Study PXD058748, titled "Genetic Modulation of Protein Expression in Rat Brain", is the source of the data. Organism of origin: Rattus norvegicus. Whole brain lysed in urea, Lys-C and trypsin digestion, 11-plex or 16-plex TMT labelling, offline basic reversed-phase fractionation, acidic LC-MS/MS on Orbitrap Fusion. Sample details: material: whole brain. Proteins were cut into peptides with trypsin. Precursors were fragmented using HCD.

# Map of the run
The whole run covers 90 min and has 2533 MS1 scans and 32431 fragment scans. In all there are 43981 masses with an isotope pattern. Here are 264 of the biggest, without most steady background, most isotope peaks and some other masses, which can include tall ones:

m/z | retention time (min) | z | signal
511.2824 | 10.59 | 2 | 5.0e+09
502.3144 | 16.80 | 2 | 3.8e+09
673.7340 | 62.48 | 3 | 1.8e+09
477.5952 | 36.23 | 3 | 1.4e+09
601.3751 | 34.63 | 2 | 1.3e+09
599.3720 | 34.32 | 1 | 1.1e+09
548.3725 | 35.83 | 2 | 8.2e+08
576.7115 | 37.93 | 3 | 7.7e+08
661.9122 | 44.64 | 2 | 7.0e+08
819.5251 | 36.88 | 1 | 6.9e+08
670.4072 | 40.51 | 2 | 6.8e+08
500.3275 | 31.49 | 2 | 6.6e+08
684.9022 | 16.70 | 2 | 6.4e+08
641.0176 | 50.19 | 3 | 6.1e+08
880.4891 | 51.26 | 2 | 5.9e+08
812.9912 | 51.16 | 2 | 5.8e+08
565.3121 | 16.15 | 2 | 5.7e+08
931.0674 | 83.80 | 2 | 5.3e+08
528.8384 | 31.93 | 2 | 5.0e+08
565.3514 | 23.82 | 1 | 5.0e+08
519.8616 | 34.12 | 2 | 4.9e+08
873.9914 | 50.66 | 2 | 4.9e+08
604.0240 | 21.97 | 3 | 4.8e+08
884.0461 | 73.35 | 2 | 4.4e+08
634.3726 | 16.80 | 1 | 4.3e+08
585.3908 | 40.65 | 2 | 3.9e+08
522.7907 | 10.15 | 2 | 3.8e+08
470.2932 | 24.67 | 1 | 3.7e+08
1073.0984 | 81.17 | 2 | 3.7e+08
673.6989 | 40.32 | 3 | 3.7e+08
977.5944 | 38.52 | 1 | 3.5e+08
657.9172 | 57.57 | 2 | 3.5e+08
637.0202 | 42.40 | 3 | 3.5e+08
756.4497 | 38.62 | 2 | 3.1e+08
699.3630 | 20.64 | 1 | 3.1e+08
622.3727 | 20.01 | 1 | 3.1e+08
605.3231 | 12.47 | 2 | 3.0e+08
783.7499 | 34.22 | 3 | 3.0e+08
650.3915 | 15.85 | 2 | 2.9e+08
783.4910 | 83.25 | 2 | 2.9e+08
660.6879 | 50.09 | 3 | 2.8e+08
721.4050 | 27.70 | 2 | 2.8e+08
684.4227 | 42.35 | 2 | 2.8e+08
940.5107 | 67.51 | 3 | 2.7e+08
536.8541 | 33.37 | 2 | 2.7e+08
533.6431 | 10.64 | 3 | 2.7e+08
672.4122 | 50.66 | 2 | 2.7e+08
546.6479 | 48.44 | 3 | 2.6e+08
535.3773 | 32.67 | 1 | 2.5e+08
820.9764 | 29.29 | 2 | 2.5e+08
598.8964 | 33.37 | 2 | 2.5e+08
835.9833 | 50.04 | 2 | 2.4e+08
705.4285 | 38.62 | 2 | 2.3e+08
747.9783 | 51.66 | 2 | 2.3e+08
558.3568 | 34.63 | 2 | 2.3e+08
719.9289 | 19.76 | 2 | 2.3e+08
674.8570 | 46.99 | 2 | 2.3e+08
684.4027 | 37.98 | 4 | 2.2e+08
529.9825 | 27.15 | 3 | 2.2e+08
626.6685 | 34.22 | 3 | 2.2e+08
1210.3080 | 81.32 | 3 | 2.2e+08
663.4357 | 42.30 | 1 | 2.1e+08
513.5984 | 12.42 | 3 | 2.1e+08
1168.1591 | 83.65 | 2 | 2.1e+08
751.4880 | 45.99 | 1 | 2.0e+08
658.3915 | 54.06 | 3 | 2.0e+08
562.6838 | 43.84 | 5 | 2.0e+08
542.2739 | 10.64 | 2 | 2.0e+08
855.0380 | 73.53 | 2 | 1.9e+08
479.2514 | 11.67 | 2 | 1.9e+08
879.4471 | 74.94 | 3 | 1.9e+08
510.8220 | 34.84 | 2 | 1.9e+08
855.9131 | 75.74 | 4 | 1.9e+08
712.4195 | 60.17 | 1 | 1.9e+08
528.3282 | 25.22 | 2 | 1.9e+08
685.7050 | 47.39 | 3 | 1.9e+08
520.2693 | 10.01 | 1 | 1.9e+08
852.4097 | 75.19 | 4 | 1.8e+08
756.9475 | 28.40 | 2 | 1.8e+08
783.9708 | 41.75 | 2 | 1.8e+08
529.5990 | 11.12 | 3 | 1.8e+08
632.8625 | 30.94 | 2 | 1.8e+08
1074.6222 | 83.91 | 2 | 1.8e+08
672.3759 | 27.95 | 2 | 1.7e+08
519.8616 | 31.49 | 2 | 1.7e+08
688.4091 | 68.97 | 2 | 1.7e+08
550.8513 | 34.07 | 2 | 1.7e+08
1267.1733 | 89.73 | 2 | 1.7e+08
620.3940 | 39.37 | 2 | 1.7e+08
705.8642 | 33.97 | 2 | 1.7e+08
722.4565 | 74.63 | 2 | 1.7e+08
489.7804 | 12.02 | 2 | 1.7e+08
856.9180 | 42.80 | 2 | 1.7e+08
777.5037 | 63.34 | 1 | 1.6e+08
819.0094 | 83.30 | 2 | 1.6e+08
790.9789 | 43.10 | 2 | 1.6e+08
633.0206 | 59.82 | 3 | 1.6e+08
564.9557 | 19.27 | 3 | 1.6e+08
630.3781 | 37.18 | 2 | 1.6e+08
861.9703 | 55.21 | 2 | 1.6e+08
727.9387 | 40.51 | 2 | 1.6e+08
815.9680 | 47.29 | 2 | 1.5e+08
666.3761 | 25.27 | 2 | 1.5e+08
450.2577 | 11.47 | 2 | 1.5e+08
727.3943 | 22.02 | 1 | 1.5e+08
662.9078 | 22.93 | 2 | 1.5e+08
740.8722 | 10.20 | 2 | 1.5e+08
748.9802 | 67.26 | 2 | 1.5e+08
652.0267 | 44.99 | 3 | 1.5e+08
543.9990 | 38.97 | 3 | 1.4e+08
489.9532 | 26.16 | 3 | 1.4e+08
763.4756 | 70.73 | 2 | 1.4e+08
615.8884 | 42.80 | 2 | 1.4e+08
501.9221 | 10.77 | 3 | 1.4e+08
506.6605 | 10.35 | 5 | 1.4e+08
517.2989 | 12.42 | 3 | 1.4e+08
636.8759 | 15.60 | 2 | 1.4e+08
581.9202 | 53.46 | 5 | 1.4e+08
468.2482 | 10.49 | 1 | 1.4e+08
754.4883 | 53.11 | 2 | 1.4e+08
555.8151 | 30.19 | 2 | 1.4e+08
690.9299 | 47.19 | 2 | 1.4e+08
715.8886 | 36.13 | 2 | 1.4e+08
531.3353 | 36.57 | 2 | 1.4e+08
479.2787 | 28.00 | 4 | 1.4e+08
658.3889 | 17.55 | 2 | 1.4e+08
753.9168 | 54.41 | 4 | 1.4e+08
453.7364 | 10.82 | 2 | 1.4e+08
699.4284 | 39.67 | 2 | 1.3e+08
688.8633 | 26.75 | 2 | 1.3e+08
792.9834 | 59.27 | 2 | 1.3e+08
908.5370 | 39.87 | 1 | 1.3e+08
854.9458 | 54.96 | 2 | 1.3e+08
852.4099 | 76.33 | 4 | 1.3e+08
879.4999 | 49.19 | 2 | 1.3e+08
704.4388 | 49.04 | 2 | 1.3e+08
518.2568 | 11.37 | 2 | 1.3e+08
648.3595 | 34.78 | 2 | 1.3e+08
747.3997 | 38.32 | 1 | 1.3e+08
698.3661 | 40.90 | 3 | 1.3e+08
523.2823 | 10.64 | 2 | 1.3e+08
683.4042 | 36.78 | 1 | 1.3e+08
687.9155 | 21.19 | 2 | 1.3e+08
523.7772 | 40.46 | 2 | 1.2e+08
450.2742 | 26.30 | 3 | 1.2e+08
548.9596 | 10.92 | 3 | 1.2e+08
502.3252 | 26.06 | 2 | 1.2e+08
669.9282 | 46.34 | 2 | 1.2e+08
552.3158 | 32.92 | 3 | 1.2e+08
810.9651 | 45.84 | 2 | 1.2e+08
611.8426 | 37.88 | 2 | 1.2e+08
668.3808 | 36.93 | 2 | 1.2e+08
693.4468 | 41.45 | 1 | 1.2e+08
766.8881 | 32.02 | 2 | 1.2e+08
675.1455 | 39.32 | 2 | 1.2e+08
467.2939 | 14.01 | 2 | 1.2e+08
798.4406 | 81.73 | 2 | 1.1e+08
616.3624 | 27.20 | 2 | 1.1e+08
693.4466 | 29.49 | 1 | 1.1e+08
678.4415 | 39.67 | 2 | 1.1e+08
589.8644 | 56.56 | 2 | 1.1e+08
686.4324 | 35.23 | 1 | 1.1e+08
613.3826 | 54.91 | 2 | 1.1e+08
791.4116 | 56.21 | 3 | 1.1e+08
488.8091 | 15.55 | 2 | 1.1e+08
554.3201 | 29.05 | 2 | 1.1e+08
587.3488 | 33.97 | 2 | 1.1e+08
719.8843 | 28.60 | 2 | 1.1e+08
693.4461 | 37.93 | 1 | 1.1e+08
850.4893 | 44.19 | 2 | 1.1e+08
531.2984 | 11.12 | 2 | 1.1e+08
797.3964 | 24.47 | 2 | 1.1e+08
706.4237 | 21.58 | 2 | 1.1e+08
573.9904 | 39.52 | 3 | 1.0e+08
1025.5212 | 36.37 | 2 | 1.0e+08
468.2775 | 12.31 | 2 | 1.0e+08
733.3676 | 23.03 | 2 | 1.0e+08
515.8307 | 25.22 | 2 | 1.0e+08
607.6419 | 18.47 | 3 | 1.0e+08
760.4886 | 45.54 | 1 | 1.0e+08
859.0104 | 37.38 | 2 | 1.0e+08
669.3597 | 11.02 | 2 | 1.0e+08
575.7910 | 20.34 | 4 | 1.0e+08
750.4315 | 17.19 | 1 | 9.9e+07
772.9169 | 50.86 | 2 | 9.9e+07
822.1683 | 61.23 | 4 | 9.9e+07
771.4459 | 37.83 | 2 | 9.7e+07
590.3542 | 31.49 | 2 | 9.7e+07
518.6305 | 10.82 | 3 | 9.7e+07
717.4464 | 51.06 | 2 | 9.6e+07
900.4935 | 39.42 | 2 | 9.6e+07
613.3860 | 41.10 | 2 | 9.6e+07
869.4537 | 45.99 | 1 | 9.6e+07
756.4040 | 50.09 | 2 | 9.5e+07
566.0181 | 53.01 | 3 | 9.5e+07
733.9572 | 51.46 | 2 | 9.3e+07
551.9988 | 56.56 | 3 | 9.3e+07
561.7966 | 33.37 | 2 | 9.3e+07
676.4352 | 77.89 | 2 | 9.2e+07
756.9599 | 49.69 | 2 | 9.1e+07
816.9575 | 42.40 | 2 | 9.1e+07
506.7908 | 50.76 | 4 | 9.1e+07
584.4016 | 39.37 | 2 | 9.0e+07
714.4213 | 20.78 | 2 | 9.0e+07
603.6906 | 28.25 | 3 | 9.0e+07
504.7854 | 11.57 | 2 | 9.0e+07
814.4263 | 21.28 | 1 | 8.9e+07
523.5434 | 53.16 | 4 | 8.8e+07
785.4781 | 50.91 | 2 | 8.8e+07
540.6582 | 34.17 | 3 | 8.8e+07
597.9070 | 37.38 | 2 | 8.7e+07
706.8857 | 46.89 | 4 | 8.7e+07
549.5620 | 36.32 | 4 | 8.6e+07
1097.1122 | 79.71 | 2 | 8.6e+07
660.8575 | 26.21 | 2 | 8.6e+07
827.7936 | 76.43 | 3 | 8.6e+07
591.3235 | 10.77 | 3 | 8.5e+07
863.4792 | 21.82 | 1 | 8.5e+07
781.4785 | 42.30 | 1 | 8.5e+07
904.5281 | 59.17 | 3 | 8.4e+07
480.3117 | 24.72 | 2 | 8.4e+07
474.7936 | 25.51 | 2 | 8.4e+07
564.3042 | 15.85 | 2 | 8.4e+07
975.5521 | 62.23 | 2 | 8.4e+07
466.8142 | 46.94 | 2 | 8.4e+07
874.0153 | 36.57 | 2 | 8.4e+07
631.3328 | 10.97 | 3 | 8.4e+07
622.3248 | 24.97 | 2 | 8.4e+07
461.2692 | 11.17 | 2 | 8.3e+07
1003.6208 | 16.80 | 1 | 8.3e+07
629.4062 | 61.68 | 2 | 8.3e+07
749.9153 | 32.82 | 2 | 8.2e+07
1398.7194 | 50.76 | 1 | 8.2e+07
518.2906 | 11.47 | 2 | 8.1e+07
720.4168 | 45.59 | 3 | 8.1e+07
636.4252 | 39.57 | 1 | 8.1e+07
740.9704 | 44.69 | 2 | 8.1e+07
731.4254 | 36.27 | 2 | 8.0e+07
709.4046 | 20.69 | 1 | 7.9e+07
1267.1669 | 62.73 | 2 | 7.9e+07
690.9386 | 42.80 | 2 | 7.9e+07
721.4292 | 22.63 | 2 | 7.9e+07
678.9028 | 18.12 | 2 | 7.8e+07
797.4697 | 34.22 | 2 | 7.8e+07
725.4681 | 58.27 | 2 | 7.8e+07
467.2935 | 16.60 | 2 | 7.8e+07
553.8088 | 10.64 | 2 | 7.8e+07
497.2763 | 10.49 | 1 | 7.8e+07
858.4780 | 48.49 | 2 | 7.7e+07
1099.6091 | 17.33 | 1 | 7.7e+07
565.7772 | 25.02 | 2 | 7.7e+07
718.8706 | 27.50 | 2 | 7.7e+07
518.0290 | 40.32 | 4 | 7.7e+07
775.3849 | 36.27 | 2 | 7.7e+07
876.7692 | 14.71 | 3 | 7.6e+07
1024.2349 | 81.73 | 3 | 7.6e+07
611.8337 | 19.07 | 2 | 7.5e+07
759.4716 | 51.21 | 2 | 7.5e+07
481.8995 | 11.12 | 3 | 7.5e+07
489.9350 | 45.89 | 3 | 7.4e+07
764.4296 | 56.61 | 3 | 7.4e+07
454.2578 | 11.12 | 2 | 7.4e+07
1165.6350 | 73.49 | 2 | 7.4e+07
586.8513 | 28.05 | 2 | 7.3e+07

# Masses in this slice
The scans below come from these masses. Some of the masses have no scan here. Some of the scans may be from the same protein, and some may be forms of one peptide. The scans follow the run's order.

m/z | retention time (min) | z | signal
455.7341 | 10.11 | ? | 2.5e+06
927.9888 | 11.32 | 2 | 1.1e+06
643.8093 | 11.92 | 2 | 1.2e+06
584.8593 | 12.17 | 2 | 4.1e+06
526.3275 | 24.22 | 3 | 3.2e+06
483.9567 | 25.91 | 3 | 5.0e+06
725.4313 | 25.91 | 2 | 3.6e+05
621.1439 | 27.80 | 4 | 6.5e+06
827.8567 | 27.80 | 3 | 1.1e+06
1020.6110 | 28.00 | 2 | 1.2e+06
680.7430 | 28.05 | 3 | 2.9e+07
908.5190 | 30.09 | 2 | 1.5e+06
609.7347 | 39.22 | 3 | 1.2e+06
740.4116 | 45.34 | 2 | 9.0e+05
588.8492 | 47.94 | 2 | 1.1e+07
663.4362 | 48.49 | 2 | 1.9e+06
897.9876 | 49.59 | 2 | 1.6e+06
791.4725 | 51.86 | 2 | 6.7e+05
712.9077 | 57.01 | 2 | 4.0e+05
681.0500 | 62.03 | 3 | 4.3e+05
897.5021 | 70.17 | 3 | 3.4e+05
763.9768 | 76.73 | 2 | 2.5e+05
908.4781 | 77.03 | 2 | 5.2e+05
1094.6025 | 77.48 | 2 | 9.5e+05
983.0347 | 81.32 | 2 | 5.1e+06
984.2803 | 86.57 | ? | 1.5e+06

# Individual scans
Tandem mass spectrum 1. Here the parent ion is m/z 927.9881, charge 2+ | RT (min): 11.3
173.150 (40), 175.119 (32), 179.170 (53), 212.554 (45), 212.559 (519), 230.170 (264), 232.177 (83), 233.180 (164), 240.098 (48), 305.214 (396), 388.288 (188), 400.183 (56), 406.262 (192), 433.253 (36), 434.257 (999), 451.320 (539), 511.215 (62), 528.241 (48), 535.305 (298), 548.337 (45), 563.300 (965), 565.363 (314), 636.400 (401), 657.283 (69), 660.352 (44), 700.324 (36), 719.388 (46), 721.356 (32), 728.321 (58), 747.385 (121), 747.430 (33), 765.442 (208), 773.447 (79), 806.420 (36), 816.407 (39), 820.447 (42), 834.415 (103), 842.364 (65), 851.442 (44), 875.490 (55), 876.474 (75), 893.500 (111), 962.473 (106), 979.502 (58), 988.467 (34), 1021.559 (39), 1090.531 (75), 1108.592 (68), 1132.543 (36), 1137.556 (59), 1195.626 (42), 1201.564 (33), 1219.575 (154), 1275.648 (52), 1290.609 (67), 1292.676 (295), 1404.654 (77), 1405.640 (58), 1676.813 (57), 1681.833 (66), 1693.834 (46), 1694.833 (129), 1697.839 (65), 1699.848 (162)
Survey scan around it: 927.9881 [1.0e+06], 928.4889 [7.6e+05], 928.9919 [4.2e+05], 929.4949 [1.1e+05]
Fragment annotation: 451.320: y1; 565.363: y2; 636.400: y3; 765.442: y4; 893.500: y5; 1021.559: y6; 1108.592: y7; 1195.626: y8; 1292.676: y9; 434.257: b1; 563.300: b2; 660.352: b3; 747.385: b4; 834.415: b5; 962.473: b6; 1090.531: b7; 1219.575: b8; 1290.609: b9; 1404.654: b10; 548.337: y2-NH3; 747.430: y4-H2O; 875.490: y5-H2O; 876.474: y5-NH3; 1275.648: y9-NH3; 816.407: b5-H2O; 1201.564: b8-H2O; 406.262: a1; 535.305: a2; 719.388: a4; 806.420: a5; 400.183: internal-PSSQ; 528.241: internal-PSSQQ; 657.283: internal-PSSQQE; 305.214: whole tag
Peptide candidates:
- [TMTpro]-EEPSSQQEANK[TMTpro] (99%)
Source protein: Sodium/hydrogen exchanger 9 (Slc9a9, D4A7H1)

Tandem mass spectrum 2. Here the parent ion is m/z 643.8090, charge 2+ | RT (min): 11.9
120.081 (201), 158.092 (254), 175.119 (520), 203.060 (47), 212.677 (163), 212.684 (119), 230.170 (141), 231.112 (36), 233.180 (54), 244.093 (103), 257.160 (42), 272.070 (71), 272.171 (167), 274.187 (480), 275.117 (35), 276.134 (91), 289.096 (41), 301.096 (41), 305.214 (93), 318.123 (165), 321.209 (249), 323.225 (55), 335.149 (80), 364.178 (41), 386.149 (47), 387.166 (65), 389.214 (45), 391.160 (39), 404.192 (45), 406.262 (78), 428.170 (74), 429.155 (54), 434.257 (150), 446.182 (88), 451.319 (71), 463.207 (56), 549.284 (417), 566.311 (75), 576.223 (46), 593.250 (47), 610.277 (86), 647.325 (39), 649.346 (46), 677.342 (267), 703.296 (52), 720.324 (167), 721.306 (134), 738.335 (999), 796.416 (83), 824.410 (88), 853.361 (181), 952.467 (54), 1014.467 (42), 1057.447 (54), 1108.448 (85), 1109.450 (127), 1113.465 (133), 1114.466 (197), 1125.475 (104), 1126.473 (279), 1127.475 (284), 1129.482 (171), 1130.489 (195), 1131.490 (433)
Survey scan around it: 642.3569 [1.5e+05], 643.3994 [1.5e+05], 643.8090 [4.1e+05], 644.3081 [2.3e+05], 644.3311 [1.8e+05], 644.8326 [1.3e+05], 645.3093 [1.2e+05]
Fragment annotation: 175.119: y1; 335.149: y2; 463.207: y3; 610.277: y4; 738.335: y5; 853.361: y6; 434.257: b1; 549.284: b2; 677.342: b3; 824.410: b4; 952.467: b5; 158.092: y1-NH3; 318.123: y2-NH3; 446.182: y3-NH3; 593.250: y4-NH3; 721.306: y5-NH3; 406.262: a1; 649.346: a3; 796.416: a4; 244.093: internal-DQ; 276.134: internal-QF; 289.096: internal-QC[Carbamidomethyl]; 391.160: internal-DQF; 404.192: internal-QFQ; 120.081: imm(F); 305.214: whole tag
Peptide candidates:
- [TMTpro]-EDQFQC[Carbamidomethyl]R (99%)
Source protein: LDL receptor related protein 1B (Lrp1b, F1M443)

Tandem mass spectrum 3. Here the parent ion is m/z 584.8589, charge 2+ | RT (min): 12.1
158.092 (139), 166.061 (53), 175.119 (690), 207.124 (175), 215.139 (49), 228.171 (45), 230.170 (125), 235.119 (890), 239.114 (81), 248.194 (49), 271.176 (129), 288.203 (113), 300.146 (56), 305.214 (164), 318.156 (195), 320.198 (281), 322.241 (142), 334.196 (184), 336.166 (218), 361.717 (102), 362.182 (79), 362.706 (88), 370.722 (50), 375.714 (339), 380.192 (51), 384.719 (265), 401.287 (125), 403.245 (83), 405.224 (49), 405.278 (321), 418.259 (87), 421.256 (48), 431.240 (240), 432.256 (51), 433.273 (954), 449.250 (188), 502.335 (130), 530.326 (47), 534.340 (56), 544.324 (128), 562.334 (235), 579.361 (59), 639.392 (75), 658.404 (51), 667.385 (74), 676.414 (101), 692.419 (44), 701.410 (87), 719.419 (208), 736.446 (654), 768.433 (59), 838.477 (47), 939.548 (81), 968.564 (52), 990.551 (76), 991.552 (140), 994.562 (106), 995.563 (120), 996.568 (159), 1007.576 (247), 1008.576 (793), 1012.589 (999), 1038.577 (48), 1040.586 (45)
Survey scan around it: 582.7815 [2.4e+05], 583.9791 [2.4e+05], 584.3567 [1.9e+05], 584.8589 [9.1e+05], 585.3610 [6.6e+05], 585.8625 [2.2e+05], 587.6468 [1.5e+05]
Fragment annotation: 175.119: y1; 288.203: y2; 401.287: y3; 502.335: y4; 639.392: y5; 320.198: y5 2+; 736.446: y6; 433.273: b1; 530.326: b2; 667.385: b3; 768.433: b4; 384.719: b4 2+; 158.092: y1-NH3; 271.176: y2-NH3; 719.419: y6-NH3; 375.714: b4-H2O 2+; 432.256: b5-H2O 2+; 405.278: a1; 318.156: internal-PHT-H2O; 336.166: internal-PHT; 449.250: internal-PHTI; 562.334: internal-PHTIL; 305.214: whole tag
Peptide candidates:
- [TMTpro]-QPHTILR (98%)
Source protein: Synaptogyrin-1 (Syngr1, Q62876)

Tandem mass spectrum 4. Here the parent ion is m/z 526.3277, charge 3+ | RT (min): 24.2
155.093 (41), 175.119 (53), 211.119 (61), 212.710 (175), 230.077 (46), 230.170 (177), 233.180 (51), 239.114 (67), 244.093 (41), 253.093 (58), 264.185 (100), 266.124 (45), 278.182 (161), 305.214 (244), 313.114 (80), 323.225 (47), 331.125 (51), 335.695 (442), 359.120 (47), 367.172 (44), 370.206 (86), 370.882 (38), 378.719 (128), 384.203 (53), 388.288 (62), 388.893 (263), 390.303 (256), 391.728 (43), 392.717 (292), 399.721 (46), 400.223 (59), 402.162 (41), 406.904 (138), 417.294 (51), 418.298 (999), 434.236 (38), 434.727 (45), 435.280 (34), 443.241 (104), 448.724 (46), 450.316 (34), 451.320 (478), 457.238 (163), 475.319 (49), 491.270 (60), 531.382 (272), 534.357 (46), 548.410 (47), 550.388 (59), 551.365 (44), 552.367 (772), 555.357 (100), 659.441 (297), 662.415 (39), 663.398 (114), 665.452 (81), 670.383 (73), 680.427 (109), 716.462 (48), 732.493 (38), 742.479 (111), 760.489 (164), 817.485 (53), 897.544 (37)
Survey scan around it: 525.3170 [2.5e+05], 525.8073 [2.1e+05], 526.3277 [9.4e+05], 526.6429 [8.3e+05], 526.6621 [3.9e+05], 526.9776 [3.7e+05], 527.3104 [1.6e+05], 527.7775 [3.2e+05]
Fragment annotation: 451.320: y1; 552.367: y2; 680.427: y3; 817.485: y4; 418.298: b1; 531.382: b2; 659.441: b3; 760.489: b4; 897.544: b5; 534.357: y2-H2O; 662.415: y3-H2O; 663.398: y3-NH3; 742.479: b4-H2O; 390.303: a1; 732.493: a4; 211.119: internal-TH-CO; 239.114: internal-TH; 266.124: internal-HQ; 367.172: internal-QTH; 305.214: whole tag
Peptide candidates:
- [TMTpro]-LLQTHQTK[TMTpro] (99%)
Source protein: ATP-sensitive inward rectifier potassium channel 10 (Kcnj10, P49655)

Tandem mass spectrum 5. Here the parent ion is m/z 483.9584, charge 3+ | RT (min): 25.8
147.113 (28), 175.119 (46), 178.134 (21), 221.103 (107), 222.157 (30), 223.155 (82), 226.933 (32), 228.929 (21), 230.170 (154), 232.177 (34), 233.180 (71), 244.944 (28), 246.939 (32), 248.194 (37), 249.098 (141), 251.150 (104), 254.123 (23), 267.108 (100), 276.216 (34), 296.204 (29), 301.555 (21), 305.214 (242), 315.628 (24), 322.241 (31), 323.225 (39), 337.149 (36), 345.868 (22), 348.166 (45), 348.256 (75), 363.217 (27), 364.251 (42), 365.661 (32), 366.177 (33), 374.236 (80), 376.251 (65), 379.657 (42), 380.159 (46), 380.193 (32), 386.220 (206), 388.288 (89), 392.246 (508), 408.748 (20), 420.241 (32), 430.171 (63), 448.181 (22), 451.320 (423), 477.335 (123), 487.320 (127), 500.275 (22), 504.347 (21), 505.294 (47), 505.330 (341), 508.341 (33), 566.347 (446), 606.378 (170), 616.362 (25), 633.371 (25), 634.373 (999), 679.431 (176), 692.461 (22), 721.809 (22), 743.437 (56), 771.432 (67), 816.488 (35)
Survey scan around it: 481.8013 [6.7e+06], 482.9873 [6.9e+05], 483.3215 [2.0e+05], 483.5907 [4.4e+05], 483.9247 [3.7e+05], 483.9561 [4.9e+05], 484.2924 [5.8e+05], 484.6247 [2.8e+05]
Fragment annotation: 451.320: y1; 566.347: y2; 679.431: y3; 816.488: y4; 408.748: y4 2+; 392.246: b1; 505.330: b2; 634.373: b3; 771.432: b4; 386.220: b4 2+; 500.275: b6 2+; 487.320: b2-H2O; 616.362: b3-H2O; 364.251: a1; 477.335: a2; 606.378: a3; 743.437: a4; 223.155: internal-HL-CO; 249.098: internal-EH-H2O; 251.150: internal-HL; 267.108: internal-EH; 366.177: internal-HLD; 380.193: internal-IEH; 305.214: whole tag
Peptide candidates:
- [TMTpro]-SIEHLDK[TMTpro] (98%)
Source protein: Protein MEMO1 (Memo1, Q4QQR9)

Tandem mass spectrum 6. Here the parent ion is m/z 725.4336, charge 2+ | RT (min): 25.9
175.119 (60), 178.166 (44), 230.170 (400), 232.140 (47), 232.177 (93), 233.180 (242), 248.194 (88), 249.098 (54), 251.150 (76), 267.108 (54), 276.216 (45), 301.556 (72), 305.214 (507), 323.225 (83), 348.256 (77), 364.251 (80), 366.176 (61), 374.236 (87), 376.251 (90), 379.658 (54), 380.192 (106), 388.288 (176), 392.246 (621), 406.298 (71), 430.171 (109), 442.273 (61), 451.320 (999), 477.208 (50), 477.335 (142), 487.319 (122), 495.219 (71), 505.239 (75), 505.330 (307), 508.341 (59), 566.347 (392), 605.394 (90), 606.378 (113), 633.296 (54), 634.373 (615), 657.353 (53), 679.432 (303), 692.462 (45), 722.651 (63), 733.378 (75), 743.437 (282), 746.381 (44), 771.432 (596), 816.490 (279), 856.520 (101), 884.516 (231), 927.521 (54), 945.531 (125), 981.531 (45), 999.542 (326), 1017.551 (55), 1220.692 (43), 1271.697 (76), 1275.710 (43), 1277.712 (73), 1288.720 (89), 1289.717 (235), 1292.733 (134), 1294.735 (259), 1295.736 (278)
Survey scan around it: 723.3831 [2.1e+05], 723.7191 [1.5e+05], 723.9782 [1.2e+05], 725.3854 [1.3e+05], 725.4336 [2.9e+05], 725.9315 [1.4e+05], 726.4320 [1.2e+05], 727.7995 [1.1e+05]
Same neutral mass as scan 5, at another charge and at about the same time. The peaks in common include that scan's b1, b2, b3, b4, y1, y2, y3 and y4.
Fragment annotation: 451.320: y1; 566.347: y2; 679.432: y3; 816.490: y4; 945.531: y5; 392.246: b1; 505.330: b2; 634.373: b3; 771.432: b4; 884.516: b5; 999.542: b6; 927.521: y5-H2O; 487.319: b2-H2O; 981.531: b6-H2O; 364.251: a1; 477.335: a2; 606.378: a3; 743.437: a4; 856.520: a5; 249.098: internal-EH-H2O; 251.150: internal-HL; 267.108: internal-EH; 366.176: internal-HLD; 380.192: internal-IEH; 495.219: internal-EHLD; 305.214: whole tag
Peptide candidates:
- [TMTpro]-SIEHLDK[TMTpro] (99%)
Source protein: Protein MEMO1 (Memo1, Q4QQR9)

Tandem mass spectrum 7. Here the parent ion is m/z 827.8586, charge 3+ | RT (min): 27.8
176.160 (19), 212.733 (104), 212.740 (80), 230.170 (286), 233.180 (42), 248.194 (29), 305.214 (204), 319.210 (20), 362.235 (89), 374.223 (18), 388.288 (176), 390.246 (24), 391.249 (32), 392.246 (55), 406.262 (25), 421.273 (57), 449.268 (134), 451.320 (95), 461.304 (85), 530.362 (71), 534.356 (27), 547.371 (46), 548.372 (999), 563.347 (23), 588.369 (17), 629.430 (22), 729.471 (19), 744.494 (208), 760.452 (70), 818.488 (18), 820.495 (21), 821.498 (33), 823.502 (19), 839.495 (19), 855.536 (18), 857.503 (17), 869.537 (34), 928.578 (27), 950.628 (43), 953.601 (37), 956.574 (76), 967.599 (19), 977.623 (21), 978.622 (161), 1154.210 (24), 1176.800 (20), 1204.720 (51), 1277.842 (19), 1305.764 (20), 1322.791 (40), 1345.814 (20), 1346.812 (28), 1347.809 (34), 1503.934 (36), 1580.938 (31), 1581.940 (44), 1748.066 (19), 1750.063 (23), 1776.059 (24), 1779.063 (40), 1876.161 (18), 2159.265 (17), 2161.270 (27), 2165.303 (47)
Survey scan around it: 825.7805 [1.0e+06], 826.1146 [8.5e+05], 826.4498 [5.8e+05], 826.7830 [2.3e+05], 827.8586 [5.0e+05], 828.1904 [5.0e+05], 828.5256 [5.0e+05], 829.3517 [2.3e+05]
Fragment annotation: 451.320: y1; 548.372: y2; 744.494: y4; 1176.800: y5; 1277.842: y6; 1503.934: y8; 362.235: b1; 449.268: b2; 978.622: b4; 1204.720: b6; 1305.764: b7; 869.537: b8 2+; 967.599: b10 2+; 530.362: y2-H2O; 629.430: y3-H2O; 421.273: a2; 950.628: a4; 534.356: internal-TK[TMTpro]; 760.452: internal-K[TMTpro]PET; 857.503: internal-PK[TMTpro]PET; 956.574: internal-PETK[TMTpro]PV; 305.214: whole tag
Peptide candidates:
- [TMTpro]-GSPK[TMTpro]PETK[TMTpro]PVPK[TMTpro] (99%)
Source protein: Protein piccolo (Pclo, Q9JKS6)

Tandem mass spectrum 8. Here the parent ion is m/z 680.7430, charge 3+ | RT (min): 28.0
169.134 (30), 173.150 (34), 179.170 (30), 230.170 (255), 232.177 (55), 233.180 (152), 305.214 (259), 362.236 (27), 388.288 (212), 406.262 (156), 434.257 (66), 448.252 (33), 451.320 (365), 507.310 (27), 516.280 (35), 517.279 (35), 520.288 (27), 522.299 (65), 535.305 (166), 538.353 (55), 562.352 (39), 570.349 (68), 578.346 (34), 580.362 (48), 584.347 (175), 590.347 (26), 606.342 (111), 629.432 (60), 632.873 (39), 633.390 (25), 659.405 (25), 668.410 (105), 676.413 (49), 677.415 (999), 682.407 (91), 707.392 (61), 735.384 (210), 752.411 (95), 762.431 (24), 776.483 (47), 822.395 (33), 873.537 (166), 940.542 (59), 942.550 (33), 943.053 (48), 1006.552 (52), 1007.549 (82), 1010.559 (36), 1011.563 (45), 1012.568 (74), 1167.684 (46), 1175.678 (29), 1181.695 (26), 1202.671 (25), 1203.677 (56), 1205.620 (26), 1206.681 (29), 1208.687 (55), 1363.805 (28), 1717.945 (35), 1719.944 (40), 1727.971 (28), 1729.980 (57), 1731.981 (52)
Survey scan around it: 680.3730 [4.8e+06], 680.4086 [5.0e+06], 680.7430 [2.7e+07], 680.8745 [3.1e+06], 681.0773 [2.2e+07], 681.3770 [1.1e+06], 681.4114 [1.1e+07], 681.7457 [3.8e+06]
Fragment annotation: 451.320: y1; 580.362: y2; 677.415: y3; 776.483: y4; 873.537: y5; 406.262: b1; 535.305: b2; 606.342: b3; 735.384: b4; 1167.684: b5; 584.347: b5 2+; 632.873: b6 2+; 1363.805: b7; 682.407: b7 2+; 562.352: y2-H2O; 659.405: y3-H2O; 507.310: a2; 578.346: a3; 707.392: a4; 629.432: internal-K[TMTpro]PV; 633.390: internal-AEK[TMTpro]; 762.431: internal-EAEK[TMTpro]; 305.214: whole tag
Peptide candidates:
- [TMTpro]-TEAEK[TMTpro]PVPEK[TMTpro] (99%)
Source protein: Protein piccolo (Pclo, Q9JKS6)

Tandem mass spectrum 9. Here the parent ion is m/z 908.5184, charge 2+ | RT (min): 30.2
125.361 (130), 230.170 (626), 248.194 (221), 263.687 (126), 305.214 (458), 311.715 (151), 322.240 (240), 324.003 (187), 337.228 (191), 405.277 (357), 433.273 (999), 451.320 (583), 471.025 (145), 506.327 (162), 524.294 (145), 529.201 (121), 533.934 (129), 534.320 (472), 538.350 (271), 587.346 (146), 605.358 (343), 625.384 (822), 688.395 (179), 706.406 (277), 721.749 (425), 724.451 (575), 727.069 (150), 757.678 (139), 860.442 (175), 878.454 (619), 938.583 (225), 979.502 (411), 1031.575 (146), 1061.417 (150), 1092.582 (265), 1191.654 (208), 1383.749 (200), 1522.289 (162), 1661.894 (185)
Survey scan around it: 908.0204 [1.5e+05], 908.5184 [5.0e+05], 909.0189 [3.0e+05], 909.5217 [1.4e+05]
Fragment annotation: 451.320: y1; 538.350: y2; 625.384: y3; 724.451: y4; 938.583: y6; 433.273: b1; 534.320: b2; 605.358: b3; 706.406: b4; 878.454: b6; 979.502: b7; 1092.582: b8; 1191.654: b9; 587.346: b3-H2O; 688.395: b4-H2O; 860.442: b6-H2O; 405.277: a1; 506.327: a2; 305.214: whole tag
Peptide candidates:
- [TMTpro]-QTATGDTIVSSK[TMTpro] (99%)
Source protein: Ribosome-releasing factor 2, mitochondrial (Gfm2, Q5BJP6)

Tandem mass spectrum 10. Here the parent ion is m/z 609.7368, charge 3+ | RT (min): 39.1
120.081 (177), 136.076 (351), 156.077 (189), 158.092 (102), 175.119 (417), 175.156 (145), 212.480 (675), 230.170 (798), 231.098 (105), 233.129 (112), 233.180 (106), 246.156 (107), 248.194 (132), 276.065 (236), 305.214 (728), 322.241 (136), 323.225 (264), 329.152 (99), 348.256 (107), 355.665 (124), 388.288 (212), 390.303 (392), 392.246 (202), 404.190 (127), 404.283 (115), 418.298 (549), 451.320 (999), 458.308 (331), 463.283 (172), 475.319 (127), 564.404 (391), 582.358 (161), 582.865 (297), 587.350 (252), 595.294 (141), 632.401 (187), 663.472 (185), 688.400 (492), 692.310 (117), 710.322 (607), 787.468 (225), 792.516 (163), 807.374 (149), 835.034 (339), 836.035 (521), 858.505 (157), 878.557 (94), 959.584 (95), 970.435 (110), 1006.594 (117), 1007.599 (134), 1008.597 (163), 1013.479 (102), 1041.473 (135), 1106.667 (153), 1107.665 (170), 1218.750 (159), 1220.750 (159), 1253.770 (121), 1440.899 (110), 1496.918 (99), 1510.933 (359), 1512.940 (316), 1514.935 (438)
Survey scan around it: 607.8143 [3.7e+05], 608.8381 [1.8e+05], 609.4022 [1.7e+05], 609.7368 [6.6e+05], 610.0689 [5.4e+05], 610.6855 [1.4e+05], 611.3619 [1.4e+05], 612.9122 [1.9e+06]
Fragment annotation: 451.320: y1; 564.404: y2; 663.472: y3; 792.516: y4; 418.298: b1; 475.319: b2; 582.865: b5 2+; 632.401: b6 2+; 390.303: a1; 305.214: whole tag
Peptide candidates:
- [TMTpro]-IGK[TMTpro]QEVIK[TMTpro] (99%)
Source protein: Peptidyl-prolyl cis-trans isomerase FKBP1B (Fkbp1b, P97534)

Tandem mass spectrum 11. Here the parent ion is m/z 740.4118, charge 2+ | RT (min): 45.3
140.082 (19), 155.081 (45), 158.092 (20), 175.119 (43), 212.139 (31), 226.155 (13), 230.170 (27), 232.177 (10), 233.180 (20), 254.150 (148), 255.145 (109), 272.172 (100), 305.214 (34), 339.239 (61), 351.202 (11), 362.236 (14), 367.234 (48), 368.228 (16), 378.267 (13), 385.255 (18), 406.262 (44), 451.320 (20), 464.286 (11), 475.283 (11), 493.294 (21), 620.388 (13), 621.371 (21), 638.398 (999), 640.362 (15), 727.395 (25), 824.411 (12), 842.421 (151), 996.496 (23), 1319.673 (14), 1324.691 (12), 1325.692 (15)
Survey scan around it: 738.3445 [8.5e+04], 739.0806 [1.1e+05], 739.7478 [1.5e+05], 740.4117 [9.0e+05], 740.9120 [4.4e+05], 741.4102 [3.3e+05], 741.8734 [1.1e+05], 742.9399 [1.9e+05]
Fragment annotation: 175.119: y1; 272.172: y2; 385.255: y3; 638.398: y6; 406.262: b1; 493.294: b2; 640.362: b3; 727.395: b4; 842.421: b5; 996.496: b7; 158.092: y1-NH3; 255.145: y2-NH3; 368.228: y3-NH3; 621.371: y6-NH3; 475.283: b2-H2O; 824.411: b5-H2O; 378.267: a1; 155.081: internal-PG; 254.150: internal-PGV; 367.234: internal-PGVL; 464.286: internal-PGVLP; 305.214: whole tag
Peptide candidates:
- [TMTpro]-TSFSDPGVLPR (50%)
- [TMTpro]-TSFSDPGVIPR (50%)
Mass alone cannot separate the I and L versions.
Source protein: Palmitoyltransferase (Zdhhc14, Q2TGJ5)

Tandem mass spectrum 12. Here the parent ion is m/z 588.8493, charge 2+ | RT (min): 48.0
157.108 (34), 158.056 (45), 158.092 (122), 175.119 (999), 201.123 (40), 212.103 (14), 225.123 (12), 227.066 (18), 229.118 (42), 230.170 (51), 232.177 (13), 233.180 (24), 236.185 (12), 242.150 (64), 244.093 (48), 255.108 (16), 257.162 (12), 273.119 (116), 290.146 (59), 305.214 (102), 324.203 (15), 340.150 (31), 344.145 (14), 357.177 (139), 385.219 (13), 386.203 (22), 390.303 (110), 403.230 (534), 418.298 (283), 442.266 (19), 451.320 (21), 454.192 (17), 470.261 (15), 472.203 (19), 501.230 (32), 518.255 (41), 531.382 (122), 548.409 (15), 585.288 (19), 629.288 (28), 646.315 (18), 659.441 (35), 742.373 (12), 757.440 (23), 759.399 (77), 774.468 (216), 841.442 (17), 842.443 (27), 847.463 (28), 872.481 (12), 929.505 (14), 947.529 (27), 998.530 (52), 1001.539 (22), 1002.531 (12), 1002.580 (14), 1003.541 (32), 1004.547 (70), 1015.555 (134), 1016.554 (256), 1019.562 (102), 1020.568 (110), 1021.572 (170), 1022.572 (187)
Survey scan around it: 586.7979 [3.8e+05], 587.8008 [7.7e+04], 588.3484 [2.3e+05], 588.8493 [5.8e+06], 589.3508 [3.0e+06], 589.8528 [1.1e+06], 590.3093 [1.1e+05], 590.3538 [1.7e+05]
Fragment annotation: 175.119: y1; 290.146: y2; 403.230: y3; 518.255: y4; 646.315: y5; 759.399: y6; 418.298: b1; 531.382: b2; 659.441: b3; 774.468: b4; 1002.580: b6; 157.108: y1-H2O; 158.092: y1-NH3; 273.119: y2-NH3; 385.219: y3-H2O; 386.203: y3-NH3; 501.230: y4-NH3; 629.288: y5-NH3; 742.373: y6-NH3; 757.440: b4-NH3; 390.303: a1; 201.123: internal-DI-CO; 229.118: internal-DI; 242.150: internal-LQ; 244.093: internal-QD; 344.145: internal-DID; 357.177: internal-LQD; 470.261: internal-LQDI; 472.203: internal-QDID; 305.214: whole tag
Peptide candidates:
- [TMTpro]-ILQDIDR (99%)
Source protein: Protein piccolo (Pclo, Q9JKS6)

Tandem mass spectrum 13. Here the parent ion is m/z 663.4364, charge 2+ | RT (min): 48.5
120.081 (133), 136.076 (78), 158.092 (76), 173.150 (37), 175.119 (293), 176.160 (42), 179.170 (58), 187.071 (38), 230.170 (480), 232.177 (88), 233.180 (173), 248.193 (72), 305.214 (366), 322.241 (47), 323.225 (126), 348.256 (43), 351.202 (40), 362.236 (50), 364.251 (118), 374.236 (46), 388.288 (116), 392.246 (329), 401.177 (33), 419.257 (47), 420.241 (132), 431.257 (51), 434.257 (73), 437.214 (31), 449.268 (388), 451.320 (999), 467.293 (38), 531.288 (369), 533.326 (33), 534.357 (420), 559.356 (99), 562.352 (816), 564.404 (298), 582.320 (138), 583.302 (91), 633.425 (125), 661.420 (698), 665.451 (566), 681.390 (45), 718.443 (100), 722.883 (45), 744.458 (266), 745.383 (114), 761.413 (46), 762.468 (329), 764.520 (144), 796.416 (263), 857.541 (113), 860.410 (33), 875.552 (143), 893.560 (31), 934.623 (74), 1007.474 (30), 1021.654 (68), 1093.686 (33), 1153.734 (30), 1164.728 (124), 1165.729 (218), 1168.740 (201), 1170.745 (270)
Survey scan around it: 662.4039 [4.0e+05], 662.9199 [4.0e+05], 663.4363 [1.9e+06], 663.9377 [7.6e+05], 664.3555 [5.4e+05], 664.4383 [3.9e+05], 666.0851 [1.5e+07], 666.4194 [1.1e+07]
Fragment annotation: 451.320: y1; 564.404: y2; 665.451: y3; 764.520: y4; 934.623: y6; 392.246: b1; 449.268: b2; 562.352: b3; 661.420: b4; 762.468: b5; 875.552: b6; 431.257: b2-H2O; 744.458: b5-H2O; 857.541: b6-H2O; 364.251: a1; 534.357: a3; 633.425: a4; 305.214: whole tag
Peptide candidates:
- [TMTpro]-SGLVTLK[TMTpro] (99%)
Source protein: Rho GTPase-activating protein 20 (Arhgap20, Q6REY9)

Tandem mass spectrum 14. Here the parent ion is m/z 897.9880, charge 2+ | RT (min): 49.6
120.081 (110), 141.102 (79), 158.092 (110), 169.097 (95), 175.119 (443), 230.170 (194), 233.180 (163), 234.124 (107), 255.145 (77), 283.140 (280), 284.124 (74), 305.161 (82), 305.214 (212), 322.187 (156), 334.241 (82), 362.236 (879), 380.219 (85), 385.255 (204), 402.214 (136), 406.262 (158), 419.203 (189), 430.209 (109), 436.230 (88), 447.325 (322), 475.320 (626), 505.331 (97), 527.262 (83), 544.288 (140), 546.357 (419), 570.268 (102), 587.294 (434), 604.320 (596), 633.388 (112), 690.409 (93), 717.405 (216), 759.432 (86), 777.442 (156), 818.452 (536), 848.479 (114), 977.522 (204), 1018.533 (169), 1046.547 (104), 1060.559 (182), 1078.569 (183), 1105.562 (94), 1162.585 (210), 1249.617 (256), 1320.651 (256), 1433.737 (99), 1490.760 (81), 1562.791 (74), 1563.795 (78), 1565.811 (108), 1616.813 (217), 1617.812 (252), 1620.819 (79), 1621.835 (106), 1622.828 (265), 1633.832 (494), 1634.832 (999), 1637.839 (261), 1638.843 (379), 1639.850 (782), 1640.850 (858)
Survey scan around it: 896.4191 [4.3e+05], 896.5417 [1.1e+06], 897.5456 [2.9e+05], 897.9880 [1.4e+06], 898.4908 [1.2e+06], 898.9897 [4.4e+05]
Fragment annotation: 175.119: y1; 322.187: y2; 436.230: y3; 604.320: y5; 717.405: y6; 818.452: y7; 1018.533: y9; 1105.562: y10; 1162.585: y11; 1249.617: y12; 1320.651: y13; 1433.737: y14; 362.236: b1; 475.320: b2; 546.357: b3; 633.388: b4; 690.409: b5; 777.442: b6; 848.479: b7; 977.522: b8; 1078.569: b9; 158.092: y1-NH3; 305.161: y2-NH3; 419.203: y3-NH3; 587.294: y5-NH3; 759.432: b6-H2O; 1060.559: b9-H2O; 334.241: a1; 447.325: a2; 141.102: internal-PA-CO; 169.097: internal-PA; 283.140: internal-PAN; 430.209: internal-PANF; 120.081: imm(F); 305.214: whole tag
Peptide candidates:
- [TMTpro]-GLASGSAETLPANFR (99%)
Source protein: PTPRF interacting protein alpha 1 (Ppfia1, A0A0G2K3L9)

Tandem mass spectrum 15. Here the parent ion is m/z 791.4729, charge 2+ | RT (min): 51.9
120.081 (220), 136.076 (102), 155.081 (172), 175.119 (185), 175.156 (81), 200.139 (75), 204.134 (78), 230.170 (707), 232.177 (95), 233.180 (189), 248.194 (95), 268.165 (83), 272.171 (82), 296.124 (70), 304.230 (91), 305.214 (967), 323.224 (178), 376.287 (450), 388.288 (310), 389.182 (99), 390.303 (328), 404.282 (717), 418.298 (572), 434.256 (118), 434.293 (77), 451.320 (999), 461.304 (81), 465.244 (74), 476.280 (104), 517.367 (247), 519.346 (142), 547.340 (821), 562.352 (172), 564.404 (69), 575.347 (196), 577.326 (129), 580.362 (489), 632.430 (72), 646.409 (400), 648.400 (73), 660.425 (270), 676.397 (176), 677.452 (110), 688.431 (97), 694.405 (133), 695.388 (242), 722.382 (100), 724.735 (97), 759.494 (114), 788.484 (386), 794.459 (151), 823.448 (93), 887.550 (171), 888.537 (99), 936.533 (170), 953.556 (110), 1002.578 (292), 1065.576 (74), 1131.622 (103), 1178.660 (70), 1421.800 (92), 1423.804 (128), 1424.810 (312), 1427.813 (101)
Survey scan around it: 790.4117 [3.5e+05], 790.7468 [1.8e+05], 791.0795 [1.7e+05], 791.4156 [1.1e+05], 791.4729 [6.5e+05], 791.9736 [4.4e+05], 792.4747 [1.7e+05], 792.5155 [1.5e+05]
Fragment annotation: 451.320: y1; 580.362: y2; 694.405: y3; 823.448: y4; 936.533: y5; 1065.576: y6; 1178.660: y7; 404.282: b1; 517.367: b2; 646.409: b3; 759.494: b4; 888.537: b5; 1002.578: b6; 1131.622: b7; 434.293: y1-NH3; 562.352: y2-H2O; 676.397: y3-H2O; 376.287: a1; 305.214: whole tag
Peptide candidates:
- [TMTpro]-VLELENEK[TMTpro] (99%)
Source protein: Golgin B1 (Golgb1, G3V6A8)

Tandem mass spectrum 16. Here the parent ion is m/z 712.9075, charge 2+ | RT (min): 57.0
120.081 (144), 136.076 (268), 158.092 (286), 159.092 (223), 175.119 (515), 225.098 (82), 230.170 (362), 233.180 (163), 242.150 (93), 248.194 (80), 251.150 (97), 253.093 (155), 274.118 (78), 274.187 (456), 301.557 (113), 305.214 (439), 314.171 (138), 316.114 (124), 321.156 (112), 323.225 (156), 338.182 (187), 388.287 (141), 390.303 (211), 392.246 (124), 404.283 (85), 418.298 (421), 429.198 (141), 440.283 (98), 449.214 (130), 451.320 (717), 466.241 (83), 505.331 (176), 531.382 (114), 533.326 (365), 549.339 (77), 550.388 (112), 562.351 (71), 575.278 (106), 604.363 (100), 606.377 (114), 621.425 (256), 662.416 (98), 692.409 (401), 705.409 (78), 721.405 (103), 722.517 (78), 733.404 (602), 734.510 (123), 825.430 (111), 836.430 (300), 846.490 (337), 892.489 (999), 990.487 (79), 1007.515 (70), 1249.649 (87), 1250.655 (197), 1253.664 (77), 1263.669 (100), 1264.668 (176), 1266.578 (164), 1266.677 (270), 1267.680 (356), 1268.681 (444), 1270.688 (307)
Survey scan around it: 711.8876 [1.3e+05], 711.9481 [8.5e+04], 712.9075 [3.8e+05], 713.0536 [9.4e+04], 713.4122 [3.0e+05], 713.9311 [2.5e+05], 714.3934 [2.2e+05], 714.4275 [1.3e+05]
Fragment annotation: 175.119: y1; 338.182: y2; 466.241: y3; 692.409: y5; 892.489: y7; 1007.515: y8; 418.298: b1; 533.326: b2; 604.363: b3; 733.404: b4; 846.490: b5; 158.092: y1-NH3; 321.156: y2-NH3; 449.214: y3-NH3; 990.487: y8-NH3; 390.303: a1; 505.331: a2; 705.409: a4; 314.171: internal-AEL; 316.114: internal-DAE; 429.198: internal-DAEL; 136.076: imm(Y); 305.214: whole tag
Peptide candidates:
- [TMTpro]-LDAELIQYR (99%)
Source protein: Golgin B1 (Golgb1, G3V6A8)

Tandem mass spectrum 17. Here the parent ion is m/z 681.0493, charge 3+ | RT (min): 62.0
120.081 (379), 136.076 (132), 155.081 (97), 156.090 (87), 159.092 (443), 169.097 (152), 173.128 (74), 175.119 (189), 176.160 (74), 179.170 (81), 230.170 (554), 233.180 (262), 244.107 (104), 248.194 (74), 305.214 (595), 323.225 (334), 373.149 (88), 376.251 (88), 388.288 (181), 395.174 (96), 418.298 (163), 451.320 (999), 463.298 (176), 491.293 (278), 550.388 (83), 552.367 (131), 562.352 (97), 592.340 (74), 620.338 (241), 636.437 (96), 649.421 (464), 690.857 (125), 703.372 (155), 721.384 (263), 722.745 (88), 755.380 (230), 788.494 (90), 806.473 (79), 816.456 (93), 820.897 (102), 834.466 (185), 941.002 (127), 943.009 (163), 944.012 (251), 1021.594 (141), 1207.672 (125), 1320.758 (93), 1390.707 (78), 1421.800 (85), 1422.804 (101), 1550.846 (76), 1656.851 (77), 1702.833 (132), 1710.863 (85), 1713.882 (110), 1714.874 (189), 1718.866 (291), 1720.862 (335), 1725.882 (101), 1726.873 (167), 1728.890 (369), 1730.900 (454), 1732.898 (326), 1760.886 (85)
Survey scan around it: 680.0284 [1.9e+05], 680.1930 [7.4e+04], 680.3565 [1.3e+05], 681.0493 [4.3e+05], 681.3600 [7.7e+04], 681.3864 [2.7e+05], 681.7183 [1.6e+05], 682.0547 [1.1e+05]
Fragment annotation: 451.320: y1; 552.367: y2; 649.421: y3; 1021.594: y6; 1207.672: y7; 1320.758: y8; 1421.800: y9; 1550.846: y10; 491.293: b1; 620.338: b2; 721.384: b3; 834.466: b4; 788.494: y4-NH3; 703.372: b3-H2O; 816.456: b4-H2O; 463.298: a1; 592.340: a2; 806.473: a4; 159.092: imm(W); 305.214: whole tag; 1422.804: y9 isotope
Peptide candidates:
- [TMTpro]-WETLWSERPTK[TMTpro] (99%)
Source protein: F-box/LRR-repeat protein 4 (Fbxl4, F7FMX3)

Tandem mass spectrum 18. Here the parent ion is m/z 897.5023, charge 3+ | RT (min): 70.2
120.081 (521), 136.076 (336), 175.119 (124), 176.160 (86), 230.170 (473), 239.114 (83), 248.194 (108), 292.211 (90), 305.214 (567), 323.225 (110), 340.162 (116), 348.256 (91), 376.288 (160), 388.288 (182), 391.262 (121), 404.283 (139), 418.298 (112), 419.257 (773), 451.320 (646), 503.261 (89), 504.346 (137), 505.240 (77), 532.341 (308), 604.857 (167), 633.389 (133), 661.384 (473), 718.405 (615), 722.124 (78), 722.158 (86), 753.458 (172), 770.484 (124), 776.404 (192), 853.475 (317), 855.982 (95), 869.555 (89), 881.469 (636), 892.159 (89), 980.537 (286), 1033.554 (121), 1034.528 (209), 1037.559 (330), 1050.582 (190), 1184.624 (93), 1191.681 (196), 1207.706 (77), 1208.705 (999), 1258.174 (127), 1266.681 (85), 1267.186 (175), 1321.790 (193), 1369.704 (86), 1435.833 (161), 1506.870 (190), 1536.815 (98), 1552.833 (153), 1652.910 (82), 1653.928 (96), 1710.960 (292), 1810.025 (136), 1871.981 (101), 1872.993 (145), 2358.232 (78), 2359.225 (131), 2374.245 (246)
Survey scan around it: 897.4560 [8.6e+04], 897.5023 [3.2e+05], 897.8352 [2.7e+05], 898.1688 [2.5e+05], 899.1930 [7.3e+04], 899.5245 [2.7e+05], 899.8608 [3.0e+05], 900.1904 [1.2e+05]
Fragment annotation: 451.320: y1; 770.484: y3; 869.555: y4; 1208.705: y7; 604.857: y7 2+; 1321.790: y8; 1435.833: y9; 1506.870: y10; 1653.928: y11; 1710.960: y12; 855.982: y12 2+; 1810.025: y13; 419.257: b1; 532.341: b2; 661.384: b3; 718.405: b4; 881.469: b5; 980.537: b6; 1037.559: b7; 1184.624: b8; 1369.704: b10; 753.458: y3-NH3; 1191.681: y7-NH3; 391.262: a1; 504.346: a2; 633.389: a3; 853.475: a5; 340.162: internal-PNQ; 505.240: internal-NQVY; 120.081: imm(F); 136.076: imm(Y); 305.214: whole tag
Peptide candidates:
- [TMTpro]-NLEGYVGFANLPNQVYRK[TMTpro] (99%)
Source protein: Septin-7 (Septin7, Q9WVC0)

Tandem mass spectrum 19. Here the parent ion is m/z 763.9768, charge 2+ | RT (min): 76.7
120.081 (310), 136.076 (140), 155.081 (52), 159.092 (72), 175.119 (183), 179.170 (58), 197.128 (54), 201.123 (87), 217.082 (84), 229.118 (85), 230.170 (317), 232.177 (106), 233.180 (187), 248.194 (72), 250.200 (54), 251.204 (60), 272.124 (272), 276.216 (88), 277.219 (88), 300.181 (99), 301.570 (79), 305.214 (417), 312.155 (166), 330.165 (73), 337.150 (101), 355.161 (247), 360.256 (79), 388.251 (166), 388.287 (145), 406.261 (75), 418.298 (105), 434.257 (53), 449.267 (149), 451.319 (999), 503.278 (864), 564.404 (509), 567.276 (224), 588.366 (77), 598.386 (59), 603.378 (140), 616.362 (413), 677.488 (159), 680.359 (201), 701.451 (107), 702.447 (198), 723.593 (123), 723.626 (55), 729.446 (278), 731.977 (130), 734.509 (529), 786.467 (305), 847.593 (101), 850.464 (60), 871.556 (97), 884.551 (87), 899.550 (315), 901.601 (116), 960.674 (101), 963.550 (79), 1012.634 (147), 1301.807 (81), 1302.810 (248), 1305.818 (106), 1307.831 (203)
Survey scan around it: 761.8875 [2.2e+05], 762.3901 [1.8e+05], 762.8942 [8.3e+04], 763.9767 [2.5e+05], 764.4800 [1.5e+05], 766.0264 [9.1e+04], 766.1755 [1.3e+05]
Fragment annotation: 451.319: y1; 564.404: y2; 677.488: y3; 734.509: y4; 847.593: y5; 960.674: y6; 567.276: b2; 680.359: b3; 850.464: b5; 963.550: b6; 503.278: b2-CH4SO; 616.362: b3-CH4SO; 729.446: b4-CH4SO; 786.467: b5-CH4SO; 899.550: b6-CH4SO; 1012.634: b7-CH4SO; 731.977: precursor-CH4SO 2+; 305.214: whole tag
Peptide candidates:
- [TMTpro]-M[Oxidation]DLIGLLK[TMTpro] (99%)
Source protein: 1-acyl-sn-glycerol-3-phosphate acyltransferase delta (Agpat4, Q924S1)

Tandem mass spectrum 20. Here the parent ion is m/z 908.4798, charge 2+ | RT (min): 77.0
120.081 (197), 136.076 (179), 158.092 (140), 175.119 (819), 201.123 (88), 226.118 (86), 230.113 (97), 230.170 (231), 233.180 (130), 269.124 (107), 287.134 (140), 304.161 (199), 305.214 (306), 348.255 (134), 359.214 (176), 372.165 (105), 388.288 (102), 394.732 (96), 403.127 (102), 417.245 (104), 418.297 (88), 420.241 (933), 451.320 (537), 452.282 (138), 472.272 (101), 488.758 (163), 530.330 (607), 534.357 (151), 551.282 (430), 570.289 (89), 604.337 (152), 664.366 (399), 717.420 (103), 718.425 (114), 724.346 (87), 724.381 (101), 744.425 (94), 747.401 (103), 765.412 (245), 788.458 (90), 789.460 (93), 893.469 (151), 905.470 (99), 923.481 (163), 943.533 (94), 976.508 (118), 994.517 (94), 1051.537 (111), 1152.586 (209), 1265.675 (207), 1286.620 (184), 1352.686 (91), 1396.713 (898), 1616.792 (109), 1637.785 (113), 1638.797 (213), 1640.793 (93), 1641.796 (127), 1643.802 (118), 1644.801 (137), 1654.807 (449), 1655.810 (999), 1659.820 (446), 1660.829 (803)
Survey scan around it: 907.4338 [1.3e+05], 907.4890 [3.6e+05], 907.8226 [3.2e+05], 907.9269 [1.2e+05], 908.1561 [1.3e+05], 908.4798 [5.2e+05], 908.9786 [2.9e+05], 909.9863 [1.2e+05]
Fragment annotation: 175.119: y1; 304.161: y2; 417.245: y3; 530.330: y4; 923.481: y7; 1051.537: y8; 1152.586: y9; 1265.675: y10; 1396.713: y11; 420.241: b1; 551.282: b2; 664.366: b3; 765.412: b4; 893.469: b5; 994.517: b6; 1286.620: b8; 158.092: y1-NH3; 287.134: y2-NH3; 905.470: y7-H2O; 747.401: b4-H2O; 976.508: b6-H2O; 230.113: internal-TQ; 136.076: imm(Y); 305.214: whole tag
Peptide candidates:
- [TMTpro]-DMLTQTYELIER (99%)
Source protein: General transcription factor 3C polypeptide 1 (Gtf3c1, Q63505)

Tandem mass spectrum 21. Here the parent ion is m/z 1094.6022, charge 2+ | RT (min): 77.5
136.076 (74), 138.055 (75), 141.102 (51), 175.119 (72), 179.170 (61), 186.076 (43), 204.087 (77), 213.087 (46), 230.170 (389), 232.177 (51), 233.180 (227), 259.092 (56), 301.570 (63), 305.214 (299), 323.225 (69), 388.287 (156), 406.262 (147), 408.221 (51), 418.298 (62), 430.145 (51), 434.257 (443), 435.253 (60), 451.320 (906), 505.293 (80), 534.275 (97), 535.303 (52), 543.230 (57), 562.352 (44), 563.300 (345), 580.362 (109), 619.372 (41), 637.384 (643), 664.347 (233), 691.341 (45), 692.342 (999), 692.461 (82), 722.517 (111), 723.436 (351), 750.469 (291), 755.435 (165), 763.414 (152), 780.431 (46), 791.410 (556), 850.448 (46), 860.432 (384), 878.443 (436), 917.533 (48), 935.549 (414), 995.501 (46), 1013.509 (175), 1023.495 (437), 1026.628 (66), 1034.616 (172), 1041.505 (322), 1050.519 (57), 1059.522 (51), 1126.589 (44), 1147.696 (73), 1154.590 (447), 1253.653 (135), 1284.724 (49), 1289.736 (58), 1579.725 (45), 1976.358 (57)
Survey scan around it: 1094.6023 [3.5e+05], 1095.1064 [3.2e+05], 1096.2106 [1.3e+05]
Fragment annotation: 451.320: y1; 580.362: y2; 637.384: y3; 750.469: y4; 935.549: y6; 1034.616: y7; 1147.696: y8; 434.257: b1; 563.300: b2; 692.342: b3; 791.410: b4; 878.443: b5; 1041.505: b6; 1154.590: b7; 1253.653: b8; 562.352: y2-H2O; 619.372: y3-H2O; 917.533: y6-H2O; 860.432: b5-H2O; 1023.495: b6-H2O; 406.262: a1; 535.303: a2; 664.347: a3; 763.414: a4; 850.448: a5; 1013.509: a6; 1126.589: a7; 259.092: internal-EE; 136.076: imm(Y); 305.214: whole tag
Peptide candidates:
- [TMTpro]-EEEVSYLVGQLGEK[TMTpro] (99%)
Source protein: Golgin B1 (Golgb1, G3V6A8)

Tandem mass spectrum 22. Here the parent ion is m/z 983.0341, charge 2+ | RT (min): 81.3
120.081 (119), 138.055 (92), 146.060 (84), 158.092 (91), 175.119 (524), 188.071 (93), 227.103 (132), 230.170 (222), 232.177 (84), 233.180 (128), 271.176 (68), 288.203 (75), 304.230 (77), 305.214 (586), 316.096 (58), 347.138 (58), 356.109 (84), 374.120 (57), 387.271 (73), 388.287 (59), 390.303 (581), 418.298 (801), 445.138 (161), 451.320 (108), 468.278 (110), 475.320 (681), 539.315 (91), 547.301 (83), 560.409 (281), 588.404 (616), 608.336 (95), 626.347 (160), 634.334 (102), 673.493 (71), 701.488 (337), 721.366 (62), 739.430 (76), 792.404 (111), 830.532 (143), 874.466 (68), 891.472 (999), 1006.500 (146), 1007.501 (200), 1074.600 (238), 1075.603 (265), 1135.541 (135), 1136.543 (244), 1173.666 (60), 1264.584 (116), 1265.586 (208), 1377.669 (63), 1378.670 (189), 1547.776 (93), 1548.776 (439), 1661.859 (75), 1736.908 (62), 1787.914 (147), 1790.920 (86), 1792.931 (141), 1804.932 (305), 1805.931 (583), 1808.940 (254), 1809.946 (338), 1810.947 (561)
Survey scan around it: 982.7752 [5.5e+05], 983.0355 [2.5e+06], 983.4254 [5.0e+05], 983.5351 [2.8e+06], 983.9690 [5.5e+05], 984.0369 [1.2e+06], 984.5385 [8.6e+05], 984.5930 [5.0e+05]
Fragment annotation: 175.119: y1; 288.203: y2; 387.271: y3; 547.301: y4; 634.334: y5; 721.366: y6; 792.404: y7; 891.472: y8; 1006.500: y9; 1135.541: y10; 1264.584: y11; 1377.669: y12; 1547.776: y14; 418.298: b1; 475.320: b2; 588.404: b3; 701.488: b4; 830.532: b5; 1074.600: b7; 1173.666: b8; 158.092: y1-NH3; 271.176: y2-NH3; 390.303: a1; 560.409: a3; 673.493: a4; 347.138: internal-SC[Carbamidomethyl]V; 356.109: internal-EED-H2O; 374.120: internal-EED; 305.214: whole tag; 1075.603: b7 isotope
Peptide candidates:
- [TMTpro]-LGLIEEDVASSC[Carbamidomethyl]VLR (99%)
Source protein: Serine/arginine repetitive matrix 2 (Srrm2, A0A8I6A2Y2)

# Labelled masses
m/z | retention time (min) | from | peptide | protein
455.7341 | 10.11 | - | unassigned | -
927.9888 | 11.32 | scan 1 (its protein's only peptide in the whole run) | [TMTpro]-EEPSSQQEANK[TMTpro] | Slc9a9 (rests on one peptide)
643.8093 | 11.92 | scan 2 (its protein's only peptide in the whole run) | [TMTpro]-EDQFQC[Carbamidomethyl]R | Lrp1b (rests on one peptide)
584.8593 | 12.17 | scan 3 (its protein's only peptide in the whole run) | [TMTpro]-QPHTILR | Syngr1 (rests on one peptide)
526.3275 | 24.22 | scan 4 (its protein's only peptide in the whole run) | [TMTpro]-LLQTHQTK[TMTpro] | Kcnj10 (rests on one peptide)
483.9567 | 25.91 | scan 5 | [TMTpro]-SIEHLDK[TMTpro] | Memo1
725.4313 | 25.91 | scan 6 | [TMTpro]-SIEHLDK[TMTpro] | Memo1
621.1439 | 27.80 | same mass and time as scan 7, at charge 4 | [TMTpro]-GSPK[TMTpro]PETK[TMTpro]PVPK[TMTpro] | Pclo
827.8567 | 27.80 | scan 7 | [TMTpro]-GSPK[TMTpro]PETK[TMTpro]PVPK[TMTpro] | Pclo
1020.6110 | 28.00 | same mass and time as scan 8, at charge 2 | [TMTpro]-TEAEK[TMTpro]PVPEK[TMTpro] | Pclo
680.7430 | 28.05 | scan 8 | [TMTpro]-TEAEK[TMTpro]PVPEK[TMTpro] | Pclo
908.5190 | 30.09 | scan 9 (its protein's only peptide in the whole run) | [TMTpro]-QTATGDTIVSSK[TMTpro] | Gfm2 (rests on one peptide)
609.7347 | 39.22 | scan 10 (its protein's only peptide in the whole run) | [TMTpro]-IGK[TMTpro]QEVIK[TMTpro] | Fkbp1b (rests on one peptide)
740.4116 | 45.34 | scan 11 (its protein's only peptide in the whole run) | [TMTpro]-TSFSDPGVLPR (I or L uncertain) | Zdhhc14 (rests on one peptide)
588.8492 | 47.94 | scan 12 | [TMTpro]-ILQDIDR | Pclo
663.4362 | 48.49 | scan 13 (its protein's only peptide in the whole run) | [TMTpro]-SGLVTLK[TMTpro] | Arhgap20 (rests on one peptide)
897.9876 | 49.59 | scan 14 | [TMTpro]-GLASGSAETLPANFR | Ppfia1
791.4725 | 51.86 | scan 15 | [TMTpro]-VLELENEK[TMTpro] | Golgb1
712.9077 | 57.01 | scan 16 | [TMTpro]-LDAELIQYR | Golgb1
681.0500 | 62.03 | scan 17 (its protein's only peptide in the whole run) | [TMTpro]-WETLWSERPTK[TMTpro] | Fbxl4 (rests on one peptide)
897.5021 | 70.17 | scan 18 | [TMTpro]-NLEGYVGFANLPNQVYRK[TMTpro] | Septin7
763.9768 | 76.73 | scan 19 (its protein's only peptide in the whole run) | [TMTpro]-M[Oxidation]DLIGLLK[TMTpro] | Agpat4 (rests on one peptide)
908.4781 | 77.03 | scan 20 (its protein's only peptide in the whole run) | [TMTpro]-DMLTQTYELIER | Gtf3c1 (rests on one peptide)
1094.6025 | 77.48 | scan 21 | [TMTpro]-EEEVSYLVGQLGEK[TMTpro] | Golgb1
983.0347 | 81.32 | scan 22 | [TMTpro]-LGLIEEDVASSC[Carbamidomethyl]VLR | Srrm2
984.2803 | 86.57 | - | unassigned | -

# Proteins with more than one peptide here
- Scans 7, 8 and 12: 3 peptides of Protein piccolo (Pclo, Q9JKS6). These scans cover residues 813-824, 1116-1125 and 3708-3714 of its 5085 residues.
- Scans 15, 16 and 21: 3 peptides of Golgin B1 (Golgb1, G3V6A8). These scans cover residues 476-483, 1383-1396 and 2506-2514 of its 3228 residues.